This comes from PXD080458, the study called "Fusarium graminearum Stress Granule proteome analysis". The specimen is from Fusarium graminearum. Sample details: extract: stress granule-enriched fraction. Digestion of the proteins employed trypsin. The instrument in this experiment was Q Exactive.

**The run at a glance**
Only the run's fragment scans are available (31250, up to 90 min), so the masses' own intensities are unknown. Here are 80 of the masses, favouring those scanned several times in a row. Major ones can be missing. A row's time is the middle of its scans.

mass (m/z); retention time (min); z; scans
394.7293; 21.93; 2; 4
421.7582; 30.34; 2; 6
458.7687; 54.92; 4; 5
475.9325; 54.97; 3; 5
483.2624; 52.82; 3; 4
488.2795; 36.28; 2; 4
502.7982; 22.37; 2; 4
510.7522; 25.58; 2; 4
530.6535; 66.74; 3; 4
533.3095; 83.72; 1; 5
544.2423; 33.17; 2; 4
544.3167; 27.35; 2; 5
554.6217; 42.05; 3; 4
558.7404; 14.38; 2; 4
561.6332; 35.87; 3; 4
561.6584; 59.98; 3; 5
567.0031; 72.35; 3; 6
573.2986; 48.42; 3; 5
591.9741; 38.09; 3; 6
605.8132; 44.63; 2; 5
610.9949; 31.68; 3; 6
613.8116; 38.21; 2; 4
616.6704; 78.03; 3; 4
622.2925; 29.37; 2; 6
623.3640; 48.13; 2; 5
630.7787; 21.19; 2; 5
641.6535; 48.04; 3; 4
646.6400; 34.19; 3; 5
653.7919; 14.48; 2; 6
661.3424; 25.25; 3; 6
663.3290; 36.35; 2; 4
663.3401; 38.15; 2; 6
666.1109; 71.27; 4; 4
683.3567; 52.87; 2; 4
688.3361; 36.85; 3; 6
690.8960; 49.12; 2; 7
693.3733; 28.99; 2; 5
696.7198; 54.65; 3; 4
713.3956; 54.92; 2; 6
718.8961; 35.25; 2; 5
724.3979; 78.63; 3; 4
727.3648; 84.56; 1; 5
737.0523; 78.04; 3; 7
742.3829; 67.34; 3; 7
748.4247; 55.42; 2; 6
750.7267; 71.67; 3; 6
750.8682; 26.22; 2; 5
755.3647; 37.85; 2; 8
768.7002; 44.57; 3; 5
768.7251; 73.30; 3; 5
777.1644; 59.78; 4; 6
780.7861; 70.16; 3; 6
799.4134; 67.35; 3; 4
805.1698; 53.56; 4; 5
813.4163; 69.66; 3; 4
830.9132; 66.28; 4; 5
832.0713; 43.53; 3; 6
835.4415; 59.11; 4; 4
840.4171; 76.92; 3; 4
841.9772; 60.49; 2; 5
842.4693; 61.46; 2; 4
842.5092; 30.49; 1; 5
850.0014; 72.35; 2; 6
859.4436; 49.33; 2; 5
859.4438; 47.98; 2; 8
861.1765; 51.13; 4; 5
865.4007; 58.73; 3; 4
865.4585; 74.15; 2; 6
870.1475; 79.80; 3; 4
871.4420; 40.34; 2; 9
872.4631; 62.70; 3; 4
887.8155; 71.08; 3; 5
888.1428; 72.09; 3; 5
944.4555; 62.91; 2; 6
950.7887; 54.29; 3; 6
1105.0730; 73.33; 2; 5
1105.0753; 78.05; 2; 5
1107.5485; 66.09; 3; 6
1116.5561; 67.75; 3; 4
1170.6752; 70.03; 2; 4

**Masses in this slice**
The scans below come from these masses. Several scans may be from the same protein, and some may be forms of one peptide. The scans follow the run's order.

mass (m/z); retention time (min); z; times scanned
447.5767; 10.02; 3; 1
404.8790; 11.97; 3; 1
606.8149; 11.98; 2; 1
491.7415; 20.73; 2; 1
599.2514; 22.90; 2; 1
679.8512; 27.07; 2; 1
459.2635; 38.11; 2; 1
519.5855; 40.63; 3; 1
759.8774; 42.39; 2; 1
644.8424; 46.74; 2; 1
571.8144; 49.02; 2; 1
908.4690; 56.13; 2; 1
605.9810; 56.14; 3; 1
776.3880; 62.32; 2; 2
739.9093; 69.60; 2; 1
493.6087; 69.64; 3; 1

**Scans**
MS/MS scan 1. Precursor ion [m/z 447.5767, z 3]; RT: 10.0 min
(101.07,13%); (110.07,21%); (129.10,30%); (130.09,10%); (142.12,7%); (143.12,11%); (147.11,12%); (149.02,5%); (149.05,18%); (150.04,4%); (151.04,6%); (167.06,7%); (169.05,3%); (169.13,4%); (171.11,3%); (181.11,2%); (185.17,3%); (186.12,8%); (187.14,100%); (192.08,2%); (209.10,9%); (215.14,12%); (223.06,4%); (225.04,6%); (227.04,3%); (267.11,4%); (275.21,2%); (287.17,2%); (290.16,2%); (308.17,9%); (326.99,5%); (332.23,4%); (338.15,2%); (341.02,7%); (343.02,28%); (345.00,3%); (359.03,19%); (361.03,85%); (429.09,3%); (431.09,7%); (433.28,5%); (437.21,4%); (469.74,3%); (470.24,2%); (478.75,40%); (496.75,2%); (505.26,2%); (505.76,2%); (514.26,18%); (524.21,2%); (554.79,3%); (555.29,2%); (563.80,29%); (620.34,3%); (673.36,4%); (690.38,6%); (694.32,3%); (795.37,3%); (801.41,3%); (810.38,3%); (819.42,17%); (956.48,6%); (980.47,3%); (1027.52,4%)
Peak annotations:
101.07 → immonium Q
110.07 → immonium H
129.10 → y1-H2O
130.09 → y1-NH3
143.12 → int(VA-CO)
147.11 → y1
171.11 → int(VA)
181.11 → int(AH-CO)
186.12 → int(GK)
187.14 → a2
209.10 → int(AH)
215.14 → b2
267.11 → int(HE)
275.21 → y2
287.17 → int(TGK)
308.17 → int(VAH)
332.23 → y3
338.15 → int(AHE)
433.28 → y4
437.21 → int(VAHE)
469.74 → y8-H2O++
470.24 → y8-NH3++
478.75 → y8++
514.26 → y9++
524.21 → int(HEQE)
554.79 → y10-H2O++
555.29 → y10-NH3++
563.80 → y10++
620.34 → y11++
673.36 → y6-NH3
690.38 → y6
801.41 → y7-H2O
819.42 → y7
956.48 → y8
1027.52 → y9
Shortlist:
1) TIVAHEQETGKK, 99%
Protein: Decapping nuclease RAI1 (RAI1, Q4I613, Gibberella zeae)

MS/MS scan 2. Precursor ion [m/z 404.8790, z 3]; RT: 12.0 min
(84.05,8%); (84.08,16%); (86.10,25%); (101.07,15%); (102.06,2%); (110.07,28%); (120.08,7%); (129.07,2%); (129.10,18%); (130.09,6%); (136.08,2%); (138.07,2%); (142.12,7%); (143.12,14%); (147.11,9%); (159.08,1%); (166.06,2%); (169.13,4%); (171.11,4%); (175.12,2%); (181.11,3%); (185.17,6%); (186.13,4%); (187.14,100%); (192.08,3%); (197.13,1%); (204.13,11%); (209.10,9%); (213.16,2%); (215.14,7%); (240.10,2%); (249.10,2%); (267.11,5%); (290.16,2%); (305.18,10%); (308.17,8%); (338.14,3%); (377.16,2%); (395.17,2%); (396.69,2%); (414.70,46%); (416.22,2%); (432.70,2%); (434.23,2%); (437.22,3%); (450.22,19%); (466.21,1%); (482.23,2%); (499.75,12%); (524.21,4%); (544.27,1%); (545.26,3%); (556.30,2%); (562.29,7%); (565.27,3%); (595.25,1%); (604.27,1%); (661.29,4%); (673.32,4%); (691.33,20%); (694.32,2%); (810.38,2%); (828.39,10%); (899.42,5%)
Compared with scan 1, the neutral mass is about 128.09 Da lighter. The peaks in common include scan 1's b2 and y1. Moved by the same mass: that scan's y3 to 204.13 (y2 here), y4 to 305.18 (y3 here), y6 to 562.29 (y5 here), y7 to 691.33 (y6 here), y8 to 828.39 (y7 here).
Peak annotations:
84.05 → immonium E-H2O
84.08 → immonium K-NH3
86.10 → immonium L/I
101.07 → immonium Q
102.06 → immonium E
110.07 → immonium H
129.10 → y1-H2O
130.09 → y1-NH3
143.12 → int(VA-CO)
147.11 → y1
159.08 → int(TG)
171.11 → int(VA)
185.17 → int(IV-CO)
186.13 → y2-H2O
187.14 → a2
197.13 → b2-H2O
204.13 → y2
209.10 → y4-NH3++
213.16 → int(IV)
215.14 → b2
249.10 → int(HE-H2O)
267.11 → int(HE)
305.18 → y3
308.17 → int(VAH)
338.14 → int(AHE)
377.16 → int(HEQ-H2O)
395.17 → int(HEQ)
414.70 → y7++
416.22 → y4-H2O
434.23 → y4
437.22 → int(VAHE)
450.22 → y8++
466.21 → int(AHEQ)
499.75 → y9++
524.21 → int(HEQE)
544.27 → y5-H2O
545.26 → y5-NH3
556.30 → y10++
562.29 → y5
673.32 → y6-H2O
691.33 → y6
810.38 → y7-H2O
828.39 → y7
899.42 → y8
Shortlist:
1) TIVAHEQETGK, 99%
Protein: Decapping nuclease RAI1 (RAI1, Q4I613, Gibberella zeae)

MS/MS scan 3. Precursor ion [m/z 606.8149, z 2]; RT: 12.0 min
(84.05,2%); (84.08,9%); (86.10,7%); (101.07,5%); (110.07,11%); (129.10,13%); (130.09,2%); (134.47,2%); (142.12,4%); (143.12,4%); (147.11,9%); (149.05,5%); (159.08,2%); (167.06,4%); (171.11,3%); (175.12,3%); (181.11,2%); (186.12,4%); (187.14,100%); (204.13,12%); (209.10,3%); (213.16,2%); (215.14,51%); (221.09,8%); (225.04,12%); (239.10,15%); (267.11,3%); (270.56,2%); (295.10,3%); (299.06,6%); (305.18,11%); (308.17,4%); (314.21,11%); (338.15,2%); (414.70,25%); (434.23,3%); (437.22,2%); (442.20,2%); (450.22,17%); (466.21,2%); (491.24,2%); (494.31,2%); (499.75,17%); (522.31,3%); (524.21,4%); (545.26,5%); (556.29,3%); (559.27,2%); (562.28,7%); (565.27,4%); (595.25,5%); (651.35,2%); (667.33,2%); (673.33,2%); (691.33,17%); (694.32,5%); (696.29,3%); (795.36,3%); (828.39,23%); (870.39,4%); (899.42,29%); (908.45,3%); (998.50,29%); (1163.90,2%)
Same neutral mass as scan 2, in a different charge state and at about the same time. Shared peaks include that scan's y5, y6, y7, y7++, y8, y8++, y9++ and y10++.
Peak annotations:
84.05 → immonium E-H2O
84.08 → immonium K-NH3
86.10 → immonium L/I
101.07 → immonium Q
110.07 → immonium H
129.10 → y1-H2O
130.09 → y1-NH3
143.12 → int(VA-CO)
147.11 → y1
159.08 → int(TG)
171.11 → int(VA)
181.11 → int(AH-CO)
186.12 → y2-H2O
187.14 → a2
204.13 → y2
209.10 → int(AH)
213.16 → int(IV)
215.14 → b2
267.11 → int(HE)
305.18 → y3
308.17 → int(VAH)
314.21 → b3
338.15 → int(AHE)
414.70 → y7++
434.23 → y4
437.22 → int(VAHE)
450.22 → y8++
466.21 → int(AHEQ)
494.31 → a5
499.75 → y9++
522.31 → b5
524.21 → int(HEQE)
545.26 → y5-NH3
556.29 → y10++
562.28 → y5
651.35 → b6
673.33 → y6-H2O
691.33 → y6
828.39 → y7
899.42 → y8
908.45 → b8
998.50 → y9
Shortlist:
1) TIVAHEQETGK, 99%
Protein: Decapping nuclease RAI1 (RAI1, Q4I613, Gibberella zeae)

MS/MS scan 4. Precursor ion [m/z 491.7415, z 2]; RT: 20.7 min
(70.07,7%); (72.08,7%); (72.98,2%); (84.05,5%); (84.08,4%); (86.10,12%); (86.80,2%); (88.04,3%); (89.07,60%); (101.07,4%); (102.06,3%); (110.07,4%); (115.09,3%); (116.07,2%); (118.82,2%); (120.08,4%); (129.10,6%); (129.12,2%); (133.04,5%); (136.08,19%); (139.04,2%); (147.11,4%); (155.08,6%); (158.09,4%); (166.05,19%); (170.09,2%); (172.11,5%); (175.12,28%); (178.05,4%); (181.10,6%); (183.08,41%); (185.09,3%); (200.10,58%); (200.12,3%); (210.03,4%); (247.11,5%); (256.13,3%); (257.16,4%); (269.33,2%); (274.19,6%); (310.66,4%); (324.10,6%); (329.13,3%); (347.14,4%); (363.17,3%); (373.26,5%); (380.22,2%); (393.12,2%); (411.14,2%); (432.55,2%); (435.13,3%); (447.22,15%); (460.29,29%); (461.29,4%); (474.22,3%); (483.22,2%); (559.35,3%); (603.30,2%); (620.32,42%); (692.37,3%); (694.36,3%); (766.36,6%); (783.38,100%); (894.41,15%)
Peak annotations:
72.08 → immonium V
84.05 → immonium Q-NH3
101.07 → immonium Q
133.04 → immonium C(cam)
136.08 → immonium Y
158.09 → y1-NH3
172.11 → a2
175.12 → y1
183.08 → b2-NH3
200.10 → b2
257.16 → y2-NH3
274.19 → y2
310.66 → y5++
324.10 → int(YC(cam))
329.13 → int(C(cam)SV-H2O)
347.14 → int(C(cam)SV)
363.17 → b3
373.26 → y3
393.12 → int(YC(cam)S-H2O)
411.14 → int(YC(cam)S)
447.22 → y7-H2O++
460.29 → y4
603.30 → y5-NH3
620.32 → y5
766.36 → y6-NH3
783.38 → y6
894.41 → y7-NH3
Shortlist:
1) AQYC(cam)SVVR, 99%
Protein: Decapping nuclease RAI1 (RAI1, Q4I613, Gibberella zeae)

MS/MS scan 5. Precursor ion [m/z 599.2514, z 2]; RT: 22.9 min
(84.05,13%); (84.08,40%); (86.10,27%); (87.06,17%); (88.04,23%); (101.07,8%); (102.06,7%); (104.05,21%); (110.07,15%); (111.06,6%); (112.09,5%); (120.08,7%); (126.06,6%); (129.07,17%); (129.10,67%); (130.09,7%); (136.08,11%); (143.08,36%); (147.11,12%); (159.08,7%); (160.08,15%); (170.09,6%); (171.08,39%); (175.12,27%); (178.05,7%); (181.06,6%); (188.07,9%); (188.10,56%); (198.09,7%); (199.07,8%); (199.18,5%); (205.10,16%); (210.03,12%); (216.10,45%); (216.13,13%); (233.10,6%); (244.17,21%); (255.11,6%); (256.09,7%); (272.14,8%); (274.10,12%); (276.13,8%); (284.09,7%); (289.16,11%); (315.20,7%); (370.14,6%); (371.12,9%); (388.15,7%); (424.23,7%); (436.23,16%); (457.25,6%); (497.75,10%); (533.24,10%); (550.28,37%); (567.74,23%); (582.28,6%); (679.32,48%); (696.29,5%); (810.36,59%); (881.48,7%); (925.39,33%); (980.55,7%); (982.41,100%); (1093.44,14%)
Peak annotations:
84.05 → immonium E-H2O
87.06 → a1
88.04 → immonium D
102.06 → immonium E
104.05 → immonium M
112.09 → immonium R-NH3
120.08 → immonium F
159.08 → int(TG)
175.12 → y1
188.10 → a2
198.09 → b2-H2O
199.07 → b2-NH3
216.10 → b2
255.11 → b3-H2O
256.09 → b3-NH3
272.14 → y2-NH3
274.10 → int(TGD)
289.16 → y2
370.14 → b4-H2O
371.12 → b4-NH3
388.15 → b4
436.23 → y3
550.28 → y4
679.32 → y5
810.36 → y6
925.39 → y7
982.41 → y8
Shortlist:
1) NTGDMENFNR, 99%
Protein: Decapping nuclease RAI1 (RAI1, Q4I613, Gibberella zeae)

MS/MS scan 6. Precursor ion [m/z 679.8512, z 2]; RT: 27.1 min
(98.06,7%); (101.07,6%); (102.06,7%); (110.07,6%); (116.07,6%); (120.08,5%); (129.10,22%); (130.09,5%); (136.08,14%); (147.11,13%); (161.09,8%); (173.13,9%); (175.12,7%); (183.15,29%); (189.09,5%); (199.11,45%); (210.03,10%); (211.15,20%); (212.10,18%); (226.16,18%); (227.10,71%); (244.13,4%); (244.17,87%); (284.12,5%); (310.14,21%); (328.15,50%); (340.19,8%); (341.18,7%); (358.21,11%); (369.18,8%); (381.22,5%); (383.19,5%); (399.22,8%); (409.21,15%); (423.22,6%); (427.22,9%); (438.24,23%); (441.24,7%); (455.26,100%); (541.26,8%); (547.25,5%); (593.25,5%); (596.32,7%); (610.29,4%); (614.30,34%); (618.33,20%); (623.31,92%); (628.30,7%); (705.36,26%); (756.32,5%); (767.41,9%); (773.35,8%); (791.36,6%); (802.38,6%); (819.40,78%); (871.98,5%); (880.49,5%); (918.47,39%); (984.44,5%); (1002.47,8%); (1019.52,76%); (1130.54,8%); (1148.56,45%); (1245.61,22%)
Peak annotations:
102.06 → immonium E
129.10 → y1-H2O
130.09 → y1-NH3
136.08 → immonium Y
147.11 → y1
183.15 → a2
199.11 → int(PE-CO)
211.15 → b2
212.10 → int(PN)
226.16 → y2-H2O
227.10 → int(PE)
244.17 → y2
310.14 → int(PET-H2O)
328.15 → int(PET)
340.19 → b3
341.18 → y3-NH3
358.21 → y3
423.22 → b4-H2O
427.22 → int(PETV)
438.24 → y4-NH3
441.24 → b4
455.26 → y4
541.26 → int(PETVN)
614.30 → y11-H2O++
618.33 → y5
623.31 → y11++
628.30 → int(PETVNS)
705.36 → y6
802.38 → y7-NH3
819.40 → y7
918.47 → y8
1019.52 → y9
1130.54 → y10-H2O
1148.56 → y10
1245.61 → y11
Shortlist:
1) IPETVNSYPNPK, 99%
Protein: Decapping nuclease RAI1 (RAI1, Q4I613, Gibberella zeae)

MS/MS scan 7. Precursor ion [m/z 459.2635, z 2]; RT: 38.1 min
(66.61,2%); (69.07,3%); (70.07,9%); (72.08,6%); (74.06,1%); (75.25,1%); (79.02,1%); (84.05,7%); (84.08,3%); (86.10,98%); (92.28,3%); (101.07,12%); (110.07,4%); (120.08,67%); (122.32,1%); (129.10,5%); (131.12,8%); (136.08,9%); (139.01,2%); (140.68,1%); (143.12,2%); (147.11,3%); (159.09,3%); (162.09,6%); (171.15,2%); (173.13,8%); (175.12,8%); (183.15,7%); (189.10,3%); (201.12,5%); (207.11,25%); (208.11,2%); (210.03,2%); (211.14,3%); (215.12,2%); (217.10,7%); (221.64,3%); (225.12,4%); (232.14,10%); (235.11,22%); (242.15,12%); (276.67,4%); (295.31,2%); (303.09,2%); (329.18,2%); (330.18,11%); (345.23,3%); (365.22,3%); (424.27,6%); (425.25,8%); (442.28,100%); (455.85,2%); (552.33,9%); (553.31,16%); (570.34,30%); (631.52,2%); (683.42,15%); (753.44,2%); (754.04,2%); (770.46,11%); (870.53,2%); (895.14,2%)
Peak annotations:
70.07 → immonium P
84.05 → immonium Q-NH3
86.10 → immonium L/I
101.07 → immonium Q
120.08 → immonium F
173.13 → int(SI-CO)
175.12 → y1
183.15 → int(PI-CO)
201.12 → int(SI)
207.11 → a2
211.14 → int(PI)
215.12 → y2-NH3
217.10 → b2-H2O
221.64 → y4++
232.14 → y2
235.11 → b2
242.15 → int(IQ)
329.18 → int(SIQ)
330.18 → b3-H2O
345.23 → y3
424.27 → y4-H2O
425.25 → y4-NH3
442.28 → y4
553.31 → y5-NH3
570.34 → y5
683.42 → y6
770.46 → y7
Shortlist:
1) FSIQPIGR, 99%
Protein: Decapping nuclease RAI1 (RAI1, Q4I613, Gibberella zeae)

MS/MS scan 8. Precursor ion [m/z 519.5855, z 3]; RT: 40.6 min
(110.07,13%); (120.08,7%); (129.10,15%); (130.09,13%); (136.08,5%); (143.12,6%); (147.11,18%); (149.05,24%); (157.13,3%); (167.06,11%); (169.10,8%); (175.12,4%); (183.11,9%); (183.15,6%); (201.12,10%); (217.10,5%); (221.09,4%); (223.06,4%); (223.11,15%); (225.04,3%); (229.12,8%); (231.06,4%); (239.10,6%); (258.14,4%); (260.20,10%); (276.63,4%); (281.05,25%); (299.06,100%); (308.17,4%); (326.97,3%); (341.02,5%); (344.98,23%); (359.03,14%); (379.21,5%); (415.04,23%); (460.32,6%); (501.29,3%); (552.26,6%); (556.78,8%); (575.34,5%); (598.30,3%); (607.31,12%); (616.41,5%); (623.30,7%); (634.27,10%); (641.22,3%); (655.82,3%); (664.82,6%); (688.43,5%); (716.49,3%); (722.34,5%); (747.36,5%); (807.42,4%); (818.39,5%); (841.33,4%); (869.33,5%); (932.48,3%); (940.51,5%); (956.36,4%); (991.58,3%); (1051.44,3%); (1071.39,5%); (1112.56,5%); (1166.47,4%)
Peak annotations:
110.07 → immonium H
129.10 → y1-H2O
130.09 → y1-NH3
147.11 → y1
201.12 → a2
229.12 → b2
260.20 → y2
460.32 → y4
556.78 → y10++
575.34 → y5
598.30 → y11-H2O++
607.31 → y11++
655.82 → y12-H2O++
664.82 → y12++
688.43 → y6
722.34 → y13++
841.33 → a8
869.33 → b8
940.51 → y8
1112.56 → y10
1166.47 → b11-H2O
Shortlist:
1) LDDTGDDHLDSLLK, 99%
Protein: Decapping nuclease RAI1 (RAI1, Q4I613, Gibberella zeae)

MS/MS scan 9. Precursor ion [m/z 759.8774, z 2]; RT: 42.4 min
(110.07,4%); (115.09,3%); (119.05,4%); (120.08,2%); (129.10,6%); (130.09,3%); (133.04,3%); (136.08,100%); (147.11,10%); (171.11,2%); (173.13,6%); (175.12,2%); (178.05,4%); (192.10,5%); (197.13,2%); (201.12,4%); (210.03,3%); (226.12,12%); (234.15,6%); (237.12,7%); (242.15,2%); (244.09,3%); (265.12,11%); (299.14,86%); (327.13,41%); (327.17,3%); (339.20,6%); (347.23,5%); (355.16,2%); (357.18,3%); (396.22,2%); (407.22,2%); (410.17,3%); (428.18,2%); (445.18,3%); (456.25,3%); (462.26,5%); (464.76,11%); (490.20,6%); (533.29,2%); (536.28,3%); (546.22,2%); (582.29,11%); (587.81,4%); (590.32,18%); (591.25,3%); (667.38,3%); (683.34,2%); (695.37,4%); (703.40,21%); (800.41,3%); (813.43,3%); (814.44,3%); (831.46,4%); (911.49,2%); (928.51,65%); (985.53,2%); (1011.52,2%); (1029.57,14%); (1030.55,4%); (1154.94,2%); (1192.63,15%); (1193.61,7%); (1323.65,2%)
Peak annotations:
129.10 → y1-H2O
130.09 → y1-NH3
136.08 → immonium Y
147.11 → y1
171.11 → int(LG)
173.13 → int(LS-CO)
201.12 → int(LS)
226.12 → int(PQ)
234.15 → y2
237.12 → int(YT-CO)
242.15 → int(QL)
244.09 → int(GAD)
265.12 → int(YT)
299.14 → a2
327.13 → b2
327.17 → int(TPQ)
339.20 → int(PQL)
347.23 → y3
357.18 → int(LGAD)
396.22 → int(PQLG)
407.22 → y8-H2O++
428.18 → int(YYT)
456.25 → y9-NH3++
462.26 → y4
464.76 → y9++
490.20 → b3
533.29 → y5
582.29 → int(PQLGAD)
587.81 → y11-H2O++
590.32 → y6
591.25 → b4
703.40 → y7
814.44 → y8-NH3
831.46 → y8
911.49 → y9-NH3
928.51 → y9
1029.57 → y10
1192.63 → y11
Shortlist:
1) YYYTPQLGADLSK, 99%
Protein: Decapping nuclease RAI1 (RAI1, Q4I613, Gibberella zeae)

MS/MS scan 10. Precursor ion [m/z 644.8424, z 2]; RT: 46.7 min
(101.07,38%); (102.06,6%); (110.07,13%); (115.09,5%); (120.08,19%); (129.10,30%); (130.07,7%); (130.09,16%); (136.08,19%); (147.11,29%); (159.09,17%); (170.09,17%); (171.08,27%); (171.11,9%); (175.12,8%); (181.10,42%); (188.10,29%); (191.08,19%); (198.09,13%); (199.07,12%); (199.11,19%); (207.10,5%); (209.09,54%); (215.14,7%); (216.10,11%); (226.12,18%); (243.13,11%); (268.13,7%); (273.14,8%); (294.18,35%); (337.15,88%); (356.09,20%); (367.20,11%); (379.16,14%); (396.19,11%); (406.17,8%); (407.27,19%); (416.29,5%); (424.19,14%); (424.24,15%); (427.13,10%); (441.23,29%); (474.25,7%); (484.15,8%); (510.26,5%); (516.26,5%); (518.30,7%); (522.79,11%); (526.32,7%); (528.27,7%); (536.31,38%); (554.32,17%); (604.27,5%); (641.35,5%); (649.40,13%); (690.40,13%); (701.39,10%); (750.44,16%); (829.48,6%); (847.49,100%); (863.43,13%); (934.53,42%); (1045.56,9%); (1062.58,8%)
Peak annotations:
101.07 → immonium Q
102.06 → a1
120.08 → immonium F
129.10 → y1-H2O
130.09 → y1-NH3
147.11 → y1
188.10 → int(QS-CO)
198.09 → int(QS-H2O)
199.11 → a2
209.09 → b2-H2O
215.14 → int(TI)
216.10 → int(QS)
226.12 → int(PQ)
243.13 → int(IE)
294.18 → y2
337.15 → b3-H2O
407.27 → y3
441.23 → int(PTIE)
518.30 → y4-H2O
522.79 → y9-H2O++
536.31 → y4
554.32 → int(PTIEL)
649.40 → y5
701.39 → int(PTIELF)
750.44 → y6
829.48 → y7-H2O
847.49 → y7
934.53 → y8
1045.56 → y9-NH3
1062.58 → y9
Shortlist:
1) EPQSPTIELFK, 99%
Protein: Decapping nuclease RAI1 (RAI1, Q4I613, Gibberella zeae)

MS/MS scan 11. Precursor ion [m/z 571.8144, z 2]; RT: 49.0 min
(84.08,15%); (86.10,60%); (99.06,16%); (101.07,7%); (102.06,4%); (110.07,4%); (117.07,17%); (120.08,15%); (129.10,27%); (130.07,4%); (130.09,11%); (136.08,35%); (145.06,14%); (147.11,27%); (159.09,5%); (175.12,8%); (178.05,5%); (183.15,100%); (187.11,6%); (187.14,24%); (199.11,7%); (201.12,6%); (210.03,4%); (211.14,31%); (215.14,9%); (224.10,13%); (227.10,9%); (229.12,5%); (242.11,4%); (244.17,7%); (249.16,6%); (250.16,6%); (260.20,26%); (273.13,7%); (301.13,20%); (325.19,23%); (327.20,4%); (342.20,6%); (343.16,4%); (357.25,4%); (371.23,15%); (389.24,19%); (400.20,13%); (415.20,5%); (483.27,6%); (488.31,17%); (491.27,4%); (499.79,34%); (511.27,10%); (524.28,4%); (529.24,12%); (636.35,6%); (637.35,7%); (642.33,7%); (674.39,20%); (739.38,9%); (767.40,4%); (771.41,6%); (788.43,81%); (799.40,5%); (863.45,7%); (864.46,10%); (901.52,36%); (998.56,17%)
Peak annotations:
84.08 → immonium K-NH3
86.10 → immonium L/I
102.06 → immonium E
117.07 → a2
129.10 → y1-H2O
130.09 → y1-NH3
145.06 → b2
147.11 → y1
159.09 → immonium W
183.15 → int(PI-CO)
201.12 → int(VE-CO)
211.14 → int(PI)
224.10 → b3-H2O
229.12 → int(VE)
242.11 → b3
260.20 → y2
273.13 → int(NW-CO)
301.13 → int(NW)
325.19 → int(PIN)
342.20 → int(VEL)
371.23 → y3-H2O
389.24 → y3
400.20 → int(NWV)
415.20 → int(WVE)
488.31 → y4
491.27 → y8-NH3++
499.79 → y8++
511.27 → int(PINW)
529.24 → int(NWVE)
674.39 → y5
739.38 → int(PINWVE)
771.41 → y6-NH3
788.43 → y6
901.52 → y7
998.56 → y8
Shortlist:
1) GSPINWVELK, 99%
Protein: Decapping nuclease RAI1 (RAI1, Q4I613, Gibberella zeae)

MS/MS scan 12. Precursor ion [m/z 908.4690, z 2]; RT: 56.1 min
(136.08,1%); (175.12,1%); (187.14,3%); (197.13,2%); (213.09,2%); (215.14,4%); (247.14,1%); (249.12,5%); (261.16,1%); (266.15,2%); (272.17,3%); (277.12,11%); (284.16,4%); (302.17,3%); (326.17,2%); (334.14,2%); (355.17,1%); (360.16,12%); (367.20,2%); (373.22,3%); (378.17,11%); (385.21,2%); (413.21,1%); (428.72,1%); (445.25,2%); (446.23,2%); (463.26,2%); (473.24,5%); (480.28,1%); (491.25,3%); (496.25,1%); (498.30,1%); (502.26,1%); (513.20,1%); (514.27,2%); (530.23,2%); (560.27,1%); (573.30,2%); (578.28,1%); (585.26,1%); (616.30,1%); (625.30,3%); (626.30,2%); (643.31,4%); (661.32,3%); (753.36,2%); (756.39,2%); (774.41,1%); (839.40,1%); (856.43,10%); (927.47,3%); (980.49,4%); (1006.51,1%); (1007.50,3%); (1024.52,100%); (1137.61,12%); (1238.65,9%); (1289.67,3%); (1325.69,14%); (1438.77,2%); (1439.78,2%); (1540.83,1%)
Peak annotations:
175.12 → y1
187.14 → int(TL-CO)
197.13 → int(TL-H2O)
215.14 → int(TL)
249.12 → a2
266.15 → int(PAP)
272.17 → y2
277.12 → b2
284.16 → int(TLS-H2O)
302.17 → int(TLS)
355.17 → int(APW)
360.16 → b3-H2O
373.22 → y3
378.17 → b3
463.26 → a4
473.24 → b4-H2O
491.25 → b4
502.26 → y4
573.30 → y5
578.28 → b5
661.32 → b6-H2O
774.41 → b7-H2O
839.40 → y7-NH3
856.43 → y7
927.47 → y8
1006.51 → y9-H2O
1007.50 → y9-NH3
1024.52 → y9
1137.61 → y10
1238.65 → y11
1325.69 → y12
1438.77 → y13
1439.78 → y13 M+1
Shortlist:
1) FETLSTLPAPWAETPR, 99%
Protein: Decapping nuclease RAI1 (RAI1, Q4I613, Gibberella zeae)

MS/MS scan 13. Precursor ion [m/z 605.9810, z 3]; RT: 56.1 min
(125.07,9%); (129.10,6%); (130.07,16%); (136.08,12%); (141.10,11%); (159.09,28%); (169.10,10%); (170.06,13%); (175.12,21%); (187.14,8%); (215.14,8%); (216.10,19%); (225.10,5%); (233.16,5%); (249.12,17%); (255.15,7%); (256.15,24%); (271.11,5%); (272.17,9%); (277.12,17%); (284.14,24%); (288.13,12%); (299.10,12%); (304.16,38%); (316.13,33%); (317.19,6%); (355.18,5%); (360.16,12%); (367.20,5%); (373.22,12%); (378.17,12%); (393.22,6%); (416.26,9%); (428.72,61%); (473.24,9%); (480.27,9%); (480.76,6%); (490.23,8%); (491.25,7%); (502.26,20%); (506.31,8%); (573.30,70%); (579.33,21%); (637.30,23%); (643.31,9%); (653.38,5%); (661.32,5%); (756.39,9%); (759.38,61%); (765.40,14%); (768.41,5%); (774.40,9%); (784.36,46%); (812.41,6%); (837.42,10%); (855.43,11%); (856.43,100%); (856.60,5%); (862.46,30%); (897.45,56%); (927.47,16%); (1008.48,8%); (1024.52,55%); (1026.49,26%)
Same neutral mass as scan 12, in a different charge state and at about the same time. Recurring here: that scan's y1, y2, y3, y4, y5, y7, y8 and y9.
Peak annotations:
141.10 → int(PA-CO)
159.09 → immonium W
169.10 → int(PA)
175.12 → y1
187.14 → int(TL-CO)
215.14 → int(TL)
249.12 → a2
255.15 → y2-NH3
272.17 → y2
277.12 → b2
355.18 → int(APW)
360.16 → b3-H2O
373.22 → y3
378.17 → b3
428.72 → y7++
473.24 → b4-H2O
480.27 → y13+++
491.25 → b4
502.26 → y4
573.30 → y5
661.32 → b6-H2O
759.38 → y6
774.40 → b7-H2O
856.43 → y7
927.47 → y8
1024.52 → y9
Shortlist:
1) FETLSTLPAPWAETPR, 99%
Protein: Decapping nuclease RAI1 (RAI1, Q4I613, Gibberella zeae)
Probably co-isolated: WEIFFADER (2+), giving y2 304.16, b2 316.13, y4 490.23, y5 637.30, y6 784.36, y7 897.45, y8 1026.49

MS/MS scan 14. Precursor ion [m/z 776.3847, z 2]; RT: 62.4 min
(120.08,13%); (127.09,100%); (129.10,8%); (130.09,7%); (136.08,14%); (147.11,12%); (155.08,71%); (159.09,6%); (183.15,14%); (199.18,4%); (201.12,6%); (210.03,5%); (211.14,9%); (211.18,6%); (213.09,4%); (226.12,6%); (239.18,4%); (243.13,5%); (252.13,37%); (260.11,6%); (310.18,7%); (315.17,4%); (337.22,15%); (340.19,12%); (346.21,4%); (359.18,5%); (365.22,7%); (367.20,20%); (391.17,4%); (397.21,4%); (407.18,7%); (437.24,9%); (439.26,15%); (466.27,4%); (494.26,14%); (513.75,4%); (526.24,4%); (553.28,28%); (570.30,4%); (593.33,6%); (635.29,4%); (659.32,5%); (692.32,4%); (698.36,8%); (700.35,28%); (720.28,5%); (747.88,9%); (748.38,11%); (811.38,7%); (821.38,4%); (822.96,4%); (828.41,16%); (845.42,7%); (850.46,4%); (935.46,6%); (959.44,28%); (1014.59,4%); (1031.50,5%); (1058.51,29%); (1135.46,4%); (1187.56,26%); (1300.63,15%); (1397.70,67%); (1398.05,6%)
Peak annotations:
120.08 → immonium F
127.09 → a2
129.10 → y1-H2O
130.09 → y1-NH3
136.08 → immonium Y
147.11 → y1
155.08 → b2
159.09 → immonium W
183.15 → int(PL-CO)
211.14 → int(PL)
243.13 → int(LE)
252.13 → b3
260.11 → int(MQ)
310.18 → y2
337.22 → a4
340.19 → int(PLE)
359.18 → int(VMQ)
365.22 → b4
367.20 → y3
391.17 → int(FWG)
407.18 → int(MQF)
437.24 → int(PPLE)
439.26 → int(PLEV)
466.27 → a5
494.26 → b5
553.28 → y4
570.30 → int(PLEVM)
593.33 → b6
698.36 → int(PLEVMQ)
700.35 → y5
747.88 → y12++
748.38 → y12++ M+1
811.38 → y6-NH3
828.41 → y6
959.44 → y7
1058.51 → y8
1187.56 → y9
1300.63 → y10
1397.70 → y11
Shortlist:
1) GPPLEVMQFWGYK, 99%
Protein: Decapping nuclease RAI1 (RAI1, Q4I613, Gibberella zeae)

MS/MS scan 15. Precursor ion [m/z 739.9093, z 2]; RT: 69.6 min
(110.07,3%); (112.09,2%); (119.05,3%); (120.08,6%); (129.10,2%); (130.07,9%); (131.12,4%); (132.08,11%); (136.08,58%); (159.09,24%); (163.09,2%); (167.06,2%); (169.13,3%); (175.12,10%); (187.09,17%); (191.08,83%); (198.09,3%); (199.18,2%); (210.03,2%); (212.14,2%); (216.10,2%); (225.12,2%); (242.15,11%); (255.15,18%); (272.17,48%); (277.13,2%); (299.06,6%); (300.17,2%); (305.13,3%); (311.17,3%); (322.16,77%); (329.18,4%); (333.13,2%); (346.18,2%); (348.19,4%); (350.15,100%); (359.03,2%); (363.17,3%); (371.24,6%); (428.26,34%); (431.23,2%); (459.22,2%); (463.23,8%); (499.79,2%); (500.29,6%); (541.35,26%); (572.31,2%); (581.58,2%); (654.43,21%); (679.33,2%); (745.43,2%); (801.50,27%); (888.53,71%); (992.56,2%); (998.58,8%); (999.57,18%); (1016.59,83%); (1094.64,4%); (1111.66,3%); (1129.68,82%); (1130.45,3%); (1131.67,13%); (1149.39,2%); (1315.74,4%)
Peak annotations:
112.09 → immonium R-NH3
120.08 → immonium F
136.08 → immonium Y
159.09 → immonium W
175.12 → y1
198.09 → int(QS-H2O)
216.10 → int(QS)
242.15 → int(IQ)
255.15 → y2-NH3
272.17 → y2
300.17 → int(WI)
311.17 → int(IQS-H2O)
322.16 → a2
329.18 → int(IQS)
348.19 → int(SFL)
350.15 → b2
363.17 → int(QSF)
371.24 → y3
428.26 → y4
463.23 → b3
499.79 → y9-H2O++
500.29 → y9-NH3++
541.35 → y5
654.43 → y6
801.50 → y7
888.53 → y8
998.58 → y9-H2O
999.57 → y9-NH3
1016.59 → y9
1111.66 → y10-H2O
1129.68 → y10
Shortlist:
1) YWIQSFLLGVPR, 99%
Protein: Decapping nuclease RAI1 (RAI1, Q4I613, Gibberella zeae)

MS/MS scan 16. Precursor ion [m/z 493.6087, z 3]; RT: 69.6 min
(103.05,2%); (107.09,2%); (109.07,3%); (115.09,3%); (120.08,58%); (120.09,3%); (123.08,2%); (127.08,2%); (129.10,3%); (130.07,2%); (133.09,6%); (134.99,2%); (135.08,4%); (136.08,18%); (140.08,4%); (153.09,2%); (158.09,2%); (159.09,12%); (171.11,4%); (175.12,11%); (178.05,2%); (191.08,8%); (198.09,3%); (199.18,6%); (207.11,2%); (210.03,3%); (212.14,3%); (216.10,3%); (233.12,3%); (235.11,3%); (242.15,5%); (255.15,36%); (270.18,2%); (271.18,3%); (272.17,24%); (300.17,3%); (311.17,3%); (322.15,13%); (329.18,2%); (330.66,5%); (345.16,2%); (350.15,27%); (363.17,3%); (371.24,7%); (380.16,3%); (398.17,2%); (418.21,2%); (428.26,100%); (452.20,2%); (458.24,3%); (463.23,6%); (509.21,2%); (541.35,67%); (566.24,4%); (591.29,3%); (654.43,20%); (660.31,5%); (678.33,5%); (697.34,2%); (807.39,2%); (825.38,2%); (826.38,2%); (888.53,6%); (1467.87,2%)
The same neutral mass as scan 15, at another charge and at about the same time. The peaks in common include scan 15's b3, y1, y2, y3, y4, y5, y6 and y8.
Peak annotations:
120.08 → immonium F
136.08 → immonium Y
158.09 → y1-NH3
159.09 → immonium W
171.11 → int(LG)
175.12 → y1
198.09 → int(QS-H2O)
207.11 → int(SF-CO)
216.10 → int(QS)
235.11 → int(SF)
242.15 → int(IQ)
255.15 → y2-NH3
270.18 → int(LGV)
271.18 → y5++
272.17 → y2
300.17 → int(WI)
311.17 → int(IQS-H2O)
322.15 → a2
329.18 → int(IQS)
345.16 → int(QSF-H2O)
350.15 → b2
363.17 → int(QSF)
371.24 → y3
428.26 → y4
463.23 → b3
541.35 → y5
591.29 → b4
654.43 → y6
660.31 → b5-H2O
678.33 → b5
807.39 → b6-H2O
888.53 → y8
Shortlist:
1) YWIQSFLLGVPR, 99%
Protein: Decapping nuclease RAI1 (RAI1, Q4I613, Gibberella zeae)

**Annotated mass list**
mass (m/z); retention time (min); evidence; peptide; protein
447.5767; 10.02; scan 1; TIVAHEQETGKK; RAI1
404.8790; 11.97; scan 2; TIVAHEQETGK; RAI1
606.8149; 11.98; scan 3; TIVAHEQETGK; RAI1
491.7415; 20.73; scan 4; AQYC(cam)SVVR; RAI1
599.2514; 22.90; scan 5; NTGDMENFNR; RAI1
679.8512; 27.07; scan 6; IPETVNSYPNPK; RAI1
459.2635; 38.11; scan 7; FSIQPIGR; RAI1
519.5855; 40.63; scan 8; LDDTGDDHLDSLLK; RAI1
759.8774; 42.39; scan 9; YYYTPQLGADLSK; RAI1
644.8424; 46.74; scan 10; EPQSPTIELFK; RAI1
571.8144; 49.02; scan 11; GSPINWVELK; RAI1
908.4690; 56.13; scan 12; FETLSTLPAPWAETPR; RAI1
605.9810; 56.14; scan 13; FETLSTLPAPWAETPR; RAI1
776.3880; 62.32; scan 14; GPPLEVMQFWGYK; RAI1
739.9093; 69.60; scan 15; YWIQSFLLGVPR; RAI1
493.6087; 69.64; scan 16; YWIQSFLLGVPR; RAI1

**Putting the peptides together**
- Scans 1, 2, 3, 4, 5, 6, 7, 8, 9, 10, 11, 12, 13, 14, 15 and 16: 13 peptides of Decapping nuclease RAI1 (RAI1, Q4I613, Gibberella zeae). These scans cover residues 5-12, 46-58, 66-91, 154-182, 197-204, 230-239, 246-255, 260-271, 294-305 and 337-347 of its 376 residues.